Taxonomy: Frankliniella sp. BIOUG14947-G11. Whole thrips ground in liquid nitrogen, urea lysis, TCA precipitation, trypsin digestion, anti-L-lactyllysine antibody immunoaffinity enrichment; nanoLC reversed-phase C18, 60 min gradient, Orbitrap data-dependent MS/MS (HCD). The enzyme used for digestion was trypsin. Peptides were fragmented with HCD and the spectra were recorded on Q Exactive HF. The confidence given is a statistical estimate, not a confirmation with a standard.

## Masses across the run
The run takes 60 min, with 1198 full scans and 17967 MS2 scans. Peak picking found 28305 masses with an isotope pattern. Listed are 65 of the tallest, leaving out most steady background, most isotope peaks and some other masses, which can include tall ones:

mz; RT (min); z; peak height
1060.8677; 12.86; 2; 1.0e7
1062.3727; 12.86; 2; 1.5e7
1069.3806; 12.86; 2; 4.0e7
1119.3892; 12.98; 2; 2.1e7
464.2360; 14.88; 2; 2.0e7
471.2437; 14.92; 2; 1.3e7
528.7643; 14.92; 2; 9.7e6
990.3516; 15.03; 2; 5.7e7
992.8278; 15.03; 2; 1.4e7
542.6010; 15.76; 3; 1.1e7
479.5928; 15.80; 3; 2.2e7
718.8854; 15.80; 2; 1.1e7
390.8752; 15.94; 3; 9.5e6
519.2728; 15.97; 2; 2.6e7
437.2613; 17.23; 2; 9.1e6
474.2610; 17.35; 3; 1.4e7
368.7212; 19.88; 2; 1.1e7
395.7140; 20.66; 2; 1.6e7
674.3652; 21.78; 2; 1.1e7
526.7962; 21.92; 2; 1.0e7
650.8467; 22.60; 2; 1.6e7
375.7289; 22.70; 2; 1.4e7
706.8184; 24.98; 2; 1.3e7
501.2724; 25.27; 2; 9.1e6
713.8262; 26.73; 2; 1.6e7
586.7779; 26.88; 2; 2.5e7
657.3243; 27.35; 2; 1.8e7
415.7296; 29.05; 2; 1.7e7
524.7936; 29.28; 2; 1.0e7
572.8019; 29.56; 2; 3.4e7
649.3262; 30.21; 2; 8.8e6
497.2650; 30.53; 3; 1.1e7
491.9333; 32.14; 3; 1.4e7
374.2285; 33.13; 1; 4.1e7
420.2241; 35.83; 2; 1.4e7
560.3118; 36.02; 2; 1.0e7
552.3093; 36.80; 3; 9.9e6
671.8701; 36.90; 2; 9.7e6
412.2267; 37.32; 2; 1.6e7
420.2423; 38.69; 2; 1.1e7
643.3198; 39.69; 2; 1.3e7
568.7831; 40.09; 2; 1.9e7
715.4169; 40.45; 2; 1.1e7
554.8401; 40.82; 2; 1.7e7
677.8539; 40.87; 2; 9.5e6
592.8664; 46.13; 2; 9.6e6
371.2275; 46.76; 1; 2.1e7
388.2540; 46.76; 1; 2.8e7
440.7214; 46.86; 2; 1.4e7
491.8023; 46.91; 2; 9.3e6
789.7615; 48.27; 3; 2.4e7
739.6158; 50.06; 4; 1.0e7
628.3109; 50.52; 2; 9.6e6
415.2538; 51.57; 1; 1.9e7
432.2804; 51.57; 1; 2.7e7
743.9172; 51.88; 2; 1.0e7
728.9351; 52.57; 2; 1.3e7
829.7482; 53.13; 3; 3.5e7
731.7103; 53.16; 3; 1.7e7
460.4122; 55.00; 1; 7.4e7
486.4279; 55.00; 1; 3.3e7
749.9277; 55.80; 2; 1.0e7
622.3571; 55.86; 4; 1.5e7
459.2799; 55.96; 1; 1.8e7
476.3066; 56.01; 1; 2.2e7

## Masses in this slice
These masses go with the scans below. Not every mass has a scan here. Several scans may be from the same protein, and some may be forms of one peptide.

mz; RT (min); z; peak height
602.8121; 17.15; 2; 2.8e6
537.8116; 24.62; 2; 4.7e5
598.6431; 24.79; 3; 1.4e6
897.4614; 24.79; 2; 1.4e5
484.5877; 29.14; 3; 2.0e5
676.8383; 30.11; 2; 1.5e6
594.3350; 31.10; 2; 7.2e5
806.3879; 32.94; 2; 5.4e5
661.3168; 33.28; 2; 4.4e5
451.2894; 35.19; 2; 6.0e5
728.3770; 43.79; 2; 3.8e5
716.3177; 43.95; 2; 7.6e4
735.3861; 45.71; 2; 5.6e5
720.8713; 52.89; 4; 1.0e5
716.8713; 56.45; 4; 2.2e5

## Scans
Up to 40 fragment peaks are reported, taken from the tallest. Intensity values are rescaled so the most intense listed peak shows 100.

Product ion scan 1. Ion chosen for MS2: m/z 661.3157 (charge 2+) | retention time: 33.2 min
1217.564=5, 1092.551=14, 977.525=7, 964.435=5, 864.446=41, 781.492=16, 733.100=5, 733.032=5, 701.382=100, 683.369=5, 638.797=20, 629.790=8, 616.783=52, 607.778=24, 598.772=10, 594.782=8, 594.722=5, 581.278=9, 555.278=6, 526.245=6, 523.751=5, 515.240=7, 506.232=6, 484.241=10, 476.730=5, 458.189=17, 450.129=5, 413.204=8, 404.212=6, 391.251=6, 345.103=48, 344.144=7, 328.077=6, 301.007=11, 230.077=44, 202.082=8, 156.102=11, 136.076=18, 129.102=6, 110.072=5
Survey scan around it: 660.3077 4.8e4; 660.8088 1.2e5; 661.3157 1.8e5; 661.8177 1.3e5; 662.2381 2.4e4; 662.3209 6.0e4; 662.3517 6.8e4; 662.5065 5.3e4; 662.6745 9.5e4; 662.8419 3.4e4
Proposed peptide: NDDLYPK[Lactyl]DAAK
Conf.: probable
Source protein: Glutathione S-transferase 1 (LOC113202715, A0A9C6XVB2, Frankliniella occidentalis)
Assignments: 701.382 -> y6 | 345.103 -> b3 | 230.077 -> b2 | 864.446 -> y7 | 136.076 -> imm Y | 458.189 -> b4 | 1092.551 -> y9 | 484.241 -> internal PK[Lactyl]DA | 202.082 -> a2 | 413.204 -> internal PK[Lactyl]D | 344.144 -> internal DDL | 977.525 -> y8 | 404.212 -> y4 | 129.102 -> y1-18 | 555.278 -> internal PK[Lactyl]DAA | 328.077 -> b3-17 | 683.369 -> y6-18

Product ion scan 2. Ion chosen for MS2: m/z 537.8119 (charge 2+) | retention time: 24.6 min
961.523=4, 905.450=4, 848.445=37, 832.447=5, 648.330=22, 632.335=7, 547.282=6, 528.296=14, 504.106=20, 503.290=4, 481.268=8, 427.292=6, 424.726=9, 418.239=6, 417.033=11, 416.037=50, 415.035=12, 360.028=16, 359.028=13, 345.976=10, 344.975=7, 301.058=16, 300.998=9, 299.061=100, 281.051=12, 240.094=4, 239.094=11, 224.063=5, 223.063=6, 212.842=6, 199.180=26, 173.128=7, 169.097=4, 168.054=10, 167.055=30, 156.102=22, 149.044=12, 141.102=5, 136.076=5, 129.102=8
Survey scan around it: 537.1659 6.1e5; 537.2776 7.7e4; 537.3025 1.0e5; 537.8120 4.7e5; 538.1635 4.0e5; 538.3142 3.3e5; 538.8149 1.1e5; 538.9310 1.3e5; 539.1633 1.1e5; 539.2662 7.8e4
Proposed peptide: IIK[Lactyl]TEGVSR
Conf.: probable
Source protein: Peroxisomal membrane protein PMP34 (LOC113213406, A0A6J1T4L7, Frankliniella occidentalis)
Assignments: 848.445 -> y7 | 199.180 -> a2 | 648.330 -> y6 | 424.726 -> y7^2 | 481.268 -> y8^2 | 418.239 -> y4 | 547.282 -> y5 | 427.292 -> b3 | 961.523 -> y8

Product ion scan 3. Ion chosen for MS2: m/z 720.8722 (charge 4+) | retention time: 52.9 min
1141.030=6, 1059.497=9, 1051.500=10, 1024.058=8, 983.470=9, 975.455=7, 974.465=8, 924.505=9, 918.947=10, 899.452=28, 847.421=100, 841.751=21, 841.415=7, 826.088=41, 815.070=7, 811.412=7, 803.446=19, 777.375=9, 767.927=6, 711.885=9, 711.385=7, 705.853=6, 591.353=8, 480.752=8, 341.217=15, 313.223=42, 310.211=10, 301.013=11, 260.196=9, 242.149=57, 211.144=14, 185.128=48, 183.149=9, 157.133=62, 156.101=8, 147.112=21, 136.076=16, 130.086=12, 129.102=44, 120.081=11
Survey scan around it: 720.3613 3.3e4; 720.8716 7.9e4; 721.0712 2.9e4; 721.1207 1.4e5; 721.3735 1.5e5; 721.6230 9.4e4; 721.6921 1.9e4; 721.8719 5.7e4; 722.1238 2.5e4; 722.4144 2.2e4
Proposed peptide: ALGVPLVEHQTDLM[Oxidation]K[hydroxyisobutyryl]GEHMTPAYLK
Conf.: unlikely
Runners-up: ALGVPLVEHQTDLMK[hydroxyisobutyryl]GEHM[Oxidation]TPAYLK - unlikely
Source protein: Glutathione S-transferase 1 (LOC113202715, A0A9C6XVB2, Frankliniella occidentalis), if the peptide is right
Assignments (top candidate): 847.421 -> y21^3 | 157.133 -> a2 | 242.149 -> b3 | 185.128 -> b2 | 129.102 -> y1-18 | 313.223 -> a4 | 899.452 -> y23^3 | 147.112 -> y1 | 136.076 -> imm Y | 341.217 -> b4 | 211.144 -> internal PL | 130.086 -> y1-17 | 1051.500 -> y17^2 | 310.211 -> internal VPL | 918.947 -> y15^2 | 777.375 -> y19^3 | 183.149 -> internal PL-28 | 260.196 -> y2 | 974.465 -> y16-17^2 | 480.752 -> y8^2 | 591.353 -> y5 | 815.070 -> y20^3

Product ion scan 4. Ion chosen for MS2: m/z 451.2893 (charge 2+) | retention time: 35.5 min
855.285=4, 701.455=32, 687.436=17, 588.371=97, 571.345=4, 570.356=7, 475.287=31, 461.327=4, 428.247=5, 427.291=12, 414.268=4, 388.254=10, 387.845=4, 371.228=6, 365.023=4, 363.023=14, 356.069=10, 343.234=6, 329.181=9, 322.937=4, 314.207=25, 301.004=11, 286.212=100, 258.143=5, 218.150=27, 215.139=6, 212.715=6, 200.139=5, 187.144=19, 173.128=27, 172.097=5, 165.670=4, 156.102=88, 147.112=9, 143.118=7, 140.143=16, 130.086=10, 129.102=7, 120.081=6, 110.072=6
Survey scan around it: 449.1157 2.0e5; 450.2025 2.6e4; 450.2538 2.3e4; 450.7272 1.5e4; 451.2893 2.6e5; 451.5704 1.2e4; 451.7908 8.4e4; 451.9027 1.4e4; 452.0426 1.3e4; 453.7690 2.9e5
Proposed peptide: K[Lactyl]LLSGIAK
Conf.: probable
Source protein: Succinate dehydrogenase [ubiquinone] iron-sulfur subunit, mitochondrial (LOC113202062, A0A6J1RSM6, Frankliniella occidentalis)
Assignments: 286.212 -> a2 | 588.371 -> y6 | 701.455 -> y7 | 475.287 -> y5 | 218.150 -> y2 | 173.128 -> a1 | 314.207 -> b2 | 427.291 -> b3 | 130.086 -> y1-17 | 388.254 -> y4 | 329.181 -> internal SGIA | 147.112 -> y1 | 129.102 -> y1-18 | 570.356 -> y6-18 | 371.228 -> y4-17 | 200.139 -> y2-18 | 258.143 -> internal LSG | 571.345 -> b5

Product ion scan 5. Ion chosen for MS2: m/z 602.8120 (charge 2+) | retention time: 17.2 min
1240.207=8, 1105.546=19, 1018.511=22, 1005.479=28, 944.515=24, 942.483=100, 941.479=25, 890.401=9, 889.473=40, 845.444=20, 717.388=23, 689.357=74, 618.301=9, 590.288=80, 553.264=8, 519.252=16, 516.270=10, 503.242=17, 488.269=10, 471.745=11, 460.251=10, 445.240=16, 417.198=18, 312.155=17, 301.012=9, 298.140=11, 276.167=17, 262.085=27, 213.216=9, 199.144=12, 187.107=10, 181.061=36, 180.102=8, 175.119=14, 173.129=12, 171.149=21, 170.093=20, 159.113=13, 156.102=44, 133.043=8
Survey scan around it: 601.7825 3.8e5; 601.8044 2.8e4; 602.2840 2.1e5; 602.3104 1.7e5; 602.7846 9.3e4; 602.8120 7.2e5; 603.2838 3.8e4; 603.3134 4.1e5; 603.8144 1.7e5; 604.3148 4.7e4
Proposed peptide: VSEK[Lactyl]VANETR
Conf.: probable
Source protein: Triosephosphate isomerase (LOC113203496, A0A6J1RYY9, Frankliniella occidentalis)
Assignments: 590.288 -> y5 | 689.357 -> y6 | 889.473 -> y7 | 1018.511 -> y8 | 1105.546 -> y9 | 417.198 -> internal SEK[Lactyl] | 276.167 -> y2 | 519.252 -> y4 | 445.240 -> y7^2 | 175.119 -> y1 | 159.113 -> a2 | 298.140 -> b3-18 | 516.270 -> b4 | 187.107 -> b2 | 488.269 -> a4

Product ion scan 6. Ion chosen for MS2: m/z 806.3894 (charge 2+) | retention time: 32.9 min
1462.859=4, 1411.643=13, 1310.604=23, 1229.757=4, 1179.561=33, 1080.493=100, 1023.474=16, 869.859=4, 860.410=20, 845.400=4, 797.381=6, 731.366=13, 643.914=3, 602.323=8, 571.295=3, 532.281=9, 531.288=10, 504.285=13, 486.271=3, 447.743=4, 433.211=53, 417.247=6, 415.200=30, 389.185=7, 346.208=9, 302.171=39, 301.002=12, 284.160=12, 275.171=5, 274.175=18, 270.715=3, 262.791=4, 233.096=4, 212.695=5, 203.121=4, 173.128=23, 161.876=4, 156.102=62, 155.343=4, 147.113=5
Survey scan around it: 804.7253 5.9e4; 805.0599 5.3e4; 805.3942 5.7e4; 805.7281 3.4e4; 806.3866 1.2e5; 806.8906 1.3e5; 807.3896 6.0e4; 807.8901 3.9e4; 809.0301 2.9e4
Proposed peptide: K[Lactyl]TMVGYEEANAAGAK
Conf.: probable
Source protein: Glutathione S-transferase 1 (LOC113202715, A0A9C6XVB2, Frankliniella occidentalis)
Assignments: 1080.493 -> y11 | 433.211 -> b3 | 302.171 -> b2 | 1179.561 -> y12 | 415.200 -> b3-18 | 173.128 -> a1 | 1310.604 -> y13 | 860.410 -> y9 | 274.175 -> a2 | 1023.474 -> y10 | 504.285 -> a4 | 1411.643 -> y14 | 731.366 -> y8 | 284.160 -> b2-18 | 531.288 -> y6 | 346.208 -> y4 | 532.281 -> b4 | 602.323 -> y7 | 389.185 -> internal TMVG | 797.381 -> parent-18^2 | 417.247 -> y5 | 275.171 -> y3 | 147.113 -> y1 | 233.096 -> internal TM | 571.295 -> b5-18

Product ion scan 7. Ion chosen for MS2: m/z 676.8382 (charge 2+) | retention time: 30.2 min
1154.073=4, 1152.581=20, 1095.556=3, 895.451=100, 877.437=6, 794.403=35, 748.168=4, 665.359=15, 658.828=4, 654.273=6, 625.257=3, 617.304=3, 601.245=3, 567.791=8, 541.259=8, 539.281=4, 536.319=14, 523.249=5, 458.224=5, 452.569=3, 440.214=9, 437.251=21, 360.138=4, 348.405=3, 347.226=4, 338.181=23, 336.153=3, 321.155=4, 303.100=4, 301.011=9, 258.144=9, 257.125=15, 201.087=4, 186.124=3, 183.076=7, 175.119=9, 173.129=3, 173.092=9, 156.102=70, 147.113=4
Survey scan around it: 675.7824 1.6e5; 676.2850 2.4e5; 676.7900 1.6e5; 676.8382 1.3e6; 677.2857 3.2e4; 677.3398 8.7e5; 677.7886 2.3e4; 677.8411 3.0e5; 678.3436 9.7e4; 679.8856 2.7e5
Proposed peptide: EAGK[Lactyl]TEEVVYR
Conf.: probable
Source protein: Triosephosphate isomerase (LOC113203496, A0A6J1RYY9, Frankliniella occidentalis)
Assignments: 895.451 -> y7 | 794.403 -> y6 | 338.181 -> y2 | 437.251 -> y3 | 1152.581 -> y9 | 665.359 -> y5 | 536.319 -> y4 | 173.092 -> a2 | 258.144 -> internal GK[Lactyl] | 440.214 -> b4-18 | 175.119 -> y1 | 541.259 -> b5-18 | 567.791 -> y9-18^2 | 183.076 -> b2-18 | 877.437 -> y7-18 | 458.224 -> b4 | 201.087 -> b2 | 321.155 -> y2-17 | 360.138 -> internal TEE | 539.281 -> y8-18^2 | 1095.556 -> y8

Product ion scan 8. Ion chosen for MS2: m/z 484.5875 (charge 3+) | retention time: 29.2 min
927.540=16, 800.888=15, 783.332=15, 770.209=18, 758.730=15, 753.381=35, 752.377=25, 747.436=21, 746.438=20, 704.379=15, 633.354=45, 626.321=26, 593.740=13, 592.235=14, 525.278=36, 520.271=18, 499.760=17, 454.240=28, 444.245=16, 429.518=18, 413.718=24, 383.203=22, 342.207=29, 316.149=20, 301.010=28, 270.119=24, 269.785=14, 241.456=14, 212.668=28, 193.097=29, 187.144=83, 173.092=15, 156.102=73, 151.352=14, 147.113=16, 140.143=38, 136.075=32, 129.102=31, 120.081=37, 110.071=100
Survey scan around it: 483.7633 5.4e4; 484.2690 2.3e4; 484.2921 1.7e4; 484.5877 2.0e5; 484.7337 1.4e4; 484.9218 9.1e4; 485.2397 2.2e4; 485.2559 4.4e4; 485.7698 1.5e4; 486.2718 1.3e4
Proposed peptide: K[Lactyl]DKPGLDTAALHN
Conf.: likely
Runners-up: KDK[Lactyl]PGLDTAALHN - unlikely
Source protein: Succinate dehydrogenase [ubiquinone] iron-sulfur subunit, mitochondrial (LOC113202062, A0A6J1RSM6, Frankliniella occidentalis)
Assignments (top candidate): 110.071 -> imm H | 525.278 -> y5 | 454.240 -> y4 | 626.321 -> y6 | 270.119 -> y2 | 413.718 -> b7^2 | 383.203 -> y3 | 316.149 -> b2 | 499.760 -> b9^2 | 444.245 -> b3

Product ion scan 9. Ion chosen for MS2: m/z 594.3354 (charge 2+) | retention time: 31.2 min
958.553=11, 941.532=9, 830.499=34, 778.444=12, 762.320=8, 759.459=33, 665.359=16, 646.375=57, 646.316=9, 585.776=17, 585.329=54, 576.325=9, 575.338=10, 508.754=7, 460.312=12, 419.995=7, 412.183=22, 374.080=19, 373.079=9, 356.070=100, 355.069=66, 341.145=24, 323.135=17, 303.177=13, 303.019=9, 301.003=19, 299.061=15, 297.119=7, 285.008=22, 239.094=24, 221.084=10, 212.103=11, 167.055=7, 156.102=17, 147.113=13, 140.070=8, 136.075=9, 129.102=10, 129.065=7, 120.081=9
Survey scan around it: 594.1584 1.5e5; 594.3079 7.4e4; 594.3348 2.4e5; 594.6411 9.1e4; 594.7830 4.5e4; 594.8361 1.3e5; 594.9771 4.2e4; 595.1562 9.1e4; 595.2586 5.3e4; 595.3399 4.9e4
Proposed peptide: QTQAIADK[Lactyl]IK
Conf.: probable
Source protein: Triosephosphate isomerase (LOC113203496, A0A6J1RYY9, Frankliniella occidentalis)
Assignments: 646.375 -> y5 | 585.329 -> parent-18^2 | 830.499 -> y7 | 759.459 -> y6 | 341.145 -> b3-17 | 412.183 -> b4-17 | 147.113 -> y1 | 460.312 -> y3 | 212.103 -> b2-18 | 958.553 -> y8 | 129.102 -> y1-18 | 575.338 -> y4 | 941.532 -> y8-17

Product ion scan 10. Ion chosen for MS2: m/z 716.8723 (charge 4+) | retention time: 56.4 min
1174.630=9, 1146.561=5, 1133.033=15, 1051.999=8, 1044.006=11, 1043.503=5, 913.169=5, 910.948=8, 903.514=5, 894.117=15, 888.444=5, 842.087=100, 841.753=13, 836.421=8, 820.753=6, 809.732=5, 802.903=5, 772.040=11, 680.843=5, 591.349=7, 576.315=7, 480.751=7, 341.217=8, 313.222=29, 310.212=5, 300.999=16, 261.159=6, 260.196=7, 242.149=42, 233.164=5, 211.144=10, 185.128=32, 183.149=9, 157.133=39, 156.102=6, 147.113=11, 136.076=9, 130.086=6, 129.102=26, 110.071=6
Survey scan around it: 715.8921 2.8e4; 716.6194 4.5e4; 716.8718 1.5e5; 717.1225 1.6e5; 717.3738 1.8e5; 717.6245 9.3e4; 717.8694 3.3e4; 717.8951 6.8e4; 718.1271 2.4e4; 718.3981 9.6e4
Proposed peptide: ALGVPLVEHQTDLMK[hydroxyisobutyryl]GEHMTPAYLK
Conf.: probable
Source protein: Glutathione S-transferase 1 (LOC113202715, A0A9C6XVB2, Frankliniella occidentalis)
Assignments: 842.087 -> y21^3 | 242.149 -> b3 | 157.133 -> a2 | 185.128 -> b2 | 313.222 -> a4 | 129.102 -> y1-18 | 894.117 -> y23^3 | 772.040 -> y19^3 | 147.113 -> y1 | 1044.006 -> y17^2 iso1 | 211.144 -> internal PL | 136.076 -> imm Y | 183.149 -> internal PL-28 | 910.948 -> y15^2 | 341.217 -> b4 | 591.349 -> y5 | 260.196 -> y2 | 576.315 -> internal PLVEH | 480.751 -> y8^2 | 130.086 -> y1-17 | 110.071 -> imm H | 310.212 -> internal VPL | 809.732 -> y20^3 | 680.843 -> y11^2 | 802.903 -> y13^2 | 1043.503 -> y17^2 | 1146.561 -> y10

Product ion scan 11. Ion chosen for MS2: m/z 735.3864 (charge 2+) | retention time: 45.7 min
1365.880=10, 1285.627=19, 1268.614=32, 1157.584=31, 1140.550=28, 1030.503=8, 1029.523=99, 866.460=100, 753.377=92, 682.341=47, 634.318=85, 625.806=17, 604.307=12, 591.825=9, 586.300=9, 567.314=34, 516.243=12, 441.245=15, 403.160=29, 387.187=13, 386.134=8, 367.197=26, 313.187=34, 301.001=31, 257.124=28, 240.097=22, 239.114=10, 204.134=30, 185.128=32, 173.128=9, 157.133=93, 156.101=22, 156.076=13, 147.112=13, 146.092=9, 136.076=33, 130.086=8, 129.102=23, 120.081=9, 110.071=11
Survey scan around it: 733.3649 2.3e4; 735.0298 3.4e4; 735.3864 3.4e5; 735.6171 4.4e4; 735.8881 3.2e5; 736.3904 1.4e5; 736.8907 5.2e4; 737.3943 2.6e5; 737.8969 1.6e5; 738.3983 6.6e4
Proposed peptide: AIQQYLADK[Lactyl]YGK
Conf.: probable
Source protein: Glutathione S-transferase 1 (LOC113202715, A0A9C6XVB2, Frankliniella occidentalis)
Assignments: 866.460 -> y7 | 1029.523 -> y8 | 157.133 -> a2 | 753.377 -> y6 | 634.318 -> y10-18^2 | 682.341 -> y5 | 313.187 -> b3 | 567.314 -> y4 | 136.076 -> imm Y | 185.128 -> b2 | 1268.614 -> y10-17 | 1157.584 -> y9 | 204.134 -> y2 | 1140.550 -> y9-17 | 257.124 -> internal QQ | 367.197 -> y3 | 129.102 -> y1-18 | 441.245 -> b4 | 147.112 -> y1 | 387.187 -> internal ADK[Lactyl] | 604.307 -> b5 | 586.300 -> b5-18 | 130.086 -> y1-17

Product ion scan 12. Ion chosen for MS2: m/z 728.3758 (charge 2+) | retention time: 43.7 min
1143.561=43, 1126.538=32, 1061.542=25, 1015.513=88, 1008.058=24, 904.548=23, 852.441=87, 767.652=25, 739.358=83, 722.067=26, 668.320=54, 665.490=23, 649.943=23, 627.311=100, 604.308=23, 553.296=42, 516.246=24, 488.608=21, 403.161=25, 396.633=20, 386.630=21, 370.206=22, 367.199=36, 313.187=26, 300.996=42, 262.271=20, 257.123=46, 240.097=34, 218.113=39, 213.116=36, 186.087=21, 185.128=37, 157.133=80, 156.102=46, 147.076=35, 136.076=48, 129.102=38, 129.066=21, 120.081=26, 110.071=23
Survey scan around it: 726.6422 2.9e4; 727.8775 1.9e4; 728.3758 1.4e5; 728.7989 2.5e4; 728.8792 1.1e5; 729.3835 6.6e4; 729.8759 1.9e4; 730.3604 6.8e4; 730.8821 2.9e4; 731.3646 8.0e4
Relative to scan 11, this peptide measures about 14.02 Da lighter. Recurring here: that scan's b2, b3, b5 and y3. Moved by the same mass: scan 11's y4 to 553.296, y5 to 668.320, y6 to 739.358, y7 to 852.441, y8 to 1015.513.
Proposed peptide: AIQQYLADK[Carboxymethyl]YGK
Conf.: likely
Source protein: Glutathione S-transferase 1 (LOC113202715, A0A9C6XVB2, Frankliniella occidentalis), if the peptide is right
Assignments: 627.311 -> y10-18^2 | 1015.513 -> y8 | 852.441 -> y7 | 739.358 -> y6 | 157.133 -> a2 | 668.320 -> y5 | 136.076 -> imm Y | 257.123 -> internal QQ | 1143.561 -> y9 | 553.296 -> y4 | 129.102 -> y1-18 | 185.128 -> b2 | 367.199 -> y3 | 1126.538 -> y9-17 | 313.187 -> b3 | 604.308 -> b5 | 370.206 -> internal IQQ

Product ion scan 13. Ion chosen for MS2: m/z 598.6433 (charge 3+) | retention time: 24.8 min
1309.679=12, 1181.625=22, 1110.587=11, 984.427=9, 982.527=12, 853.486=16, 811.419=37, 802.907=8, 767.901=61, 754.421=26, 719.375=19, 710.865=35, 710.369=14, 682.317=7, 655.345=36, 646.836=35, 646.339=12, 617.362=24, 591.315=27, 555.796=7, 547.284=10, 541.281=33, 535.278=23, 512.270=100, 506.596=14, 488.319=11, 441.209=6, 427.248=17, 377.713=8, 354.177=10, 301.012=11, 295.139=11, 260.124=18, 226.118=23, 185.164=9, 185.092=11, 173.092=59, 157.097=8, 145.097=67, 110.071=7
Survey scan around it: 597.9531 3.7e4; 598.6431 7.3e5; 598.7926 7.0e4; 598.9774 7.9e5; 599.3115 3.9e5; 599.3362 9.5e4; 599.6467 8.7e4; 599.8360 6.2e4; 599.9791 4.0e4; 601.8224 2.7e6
Proposed peptide: TASPQQAQEVHEK[Lactyl]LR
Conf.: probable
Source protein: Triosephosphate isomerase (LOC113203496, A0A6J1RYY9, Frankliniella occidentalis)
Assignments: 512.270 -> y12^3 | 145.097 -> a2 | 767.901 -> y12^2 | 173.092 -> b2 | 811.419 -> y13^2 | 655.345 -> y10^2 | 646.836 -> y10-17^2 | 710.865 -> y11-17^2 | 541.281 -> y13^3 | 591.315 -> y9^2 | 754.421 -> y5 | 617.362 -> y4 | 226.118 -> internal PQ | 1181.625 -> y9 | 719.375 -> y11^2 | 260.124 -> b3 | 427.248 -> y6^2 | 853.486 -> y6 | 710.369 -> y11-18^2 | 982.527 -> y7 | 646.339 -> y10-18^2 | 1309.679 -> y10 | 1110.587 -> y8 | 185.092 -> internal SP | 488.319 -> y3 | 547.284 -> y8-17^2 | 354.177 -> internal PQQ | 377.713 -> y5^2 | 157.097 -> internal SP-28 | 802.907 -> y13-17^2 | 110.071 -> imm H | 682.317 -> internal PQQAQE | 555.796 -> y8^2 | 441.209 -> internal SPQQ

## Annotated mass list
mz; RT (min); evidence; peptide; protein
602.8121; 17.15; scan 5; VSEK[Lactyl]VANETR; Triosephosphate isomerase (A0A6J1RYY9)
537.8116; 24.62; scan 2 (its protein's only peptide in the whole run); IIK[Lactyl]TEGVSR; Peroxisomal membrane protein PMP34 (A0A6J1T4L7) (rests on one peptide)
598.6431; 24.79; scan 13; TASPQQAQEVHEK[Lactyl]LR; Triosephosphate isomerase (A0A6J1RYY9)
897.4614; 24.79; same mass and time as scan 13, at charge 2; TASPQQAQEVHEK[Lactyl]LR; Triosephosphate isomerase (A0A6J1RYY9)
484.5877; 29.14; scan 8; K[Lactyl]DKPGLDTAALHN (site uncertain); Succinate dehydrogenase [ubiquinone] iron-sulfur subunit, mitochondrial (A0A6J1RSM6)
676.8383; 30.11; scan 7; EAGK[Lactyl]TEEVVYR; Triosephosphate isomerase (A0A6J1RYY9)
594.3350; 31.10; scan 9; QTQAIADK[Lactyl]IK; Triosephosphate isomerase (A0A6J1RYY9)
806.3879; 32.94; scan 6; K[Lactyl]TMVGYEEANAAGAK; Glutathione S-transferase 1 (A0A9C6XVB2)
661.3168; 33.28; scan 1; NDDLYPK[Lactyl]DAAK; Glutathione S-transferase 1 (A0A9C6XVB2)
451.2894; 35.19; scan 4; K[Lactyl]LLSGIAK; Succinate dehydrogenase [ubiquinone] iron-sulfur subunit, mitochondrial (A0A6J1RSM6)
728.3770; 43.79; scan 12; AIQQYLADK[Carboxymethyl]YGK (uncertain); Glutathione S-transferase 1 (A0A9C6XVB2), if the peptide is right
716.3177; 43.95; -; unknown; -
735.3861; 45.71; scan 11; AIQQYLADK[Lactyl]YGK; Glutathione S-transferase 1 (A0A9C6XVB2)
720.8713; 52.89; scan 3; ALGVPLVEHQTDLM[Oxidation]K[hydroxyisobutyryl]GEHMTPAYLK (only a guess); Glutathione S-transferase 1 (A0A9C6XVB2), if the peptide is right
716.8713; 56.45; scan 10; ALGVPLVEHQTDLMK[hydroxyisobutyryl]GEHMTPAYLK; Glutathione S-transferase 1 (A0A9C6XVB2)

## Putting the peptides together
- Scans 1, 6, 10 and 11: 4 peptides of Glutathione S-transferase 1 (LOC113202715, A0A9C6XVB2, Frankliniella occidentalis). These scans cover residues 23-47, 69-91 and 190-204 of its 216 residues. Scans 3 and 12 may belong here too.
- Scans 4 and 8: 2 peptides of Succinate dehydrogenase [ubiquinone] iron-sulfur subunit, mitochondrial (LOC113202062, A0A6J1RSM6, Frankliniella occidentalis). These scans cover residues 259-279 of its 279 residues.
- Scans 5, 7, 9 and 13: 4 peptides of Triosephosphate isomerase (LOC113203496, A0A6J1RYY9, Frankliniella occidentalis). These scans cover residues 134-154, 174-188 and 195-204 of its 247 residues.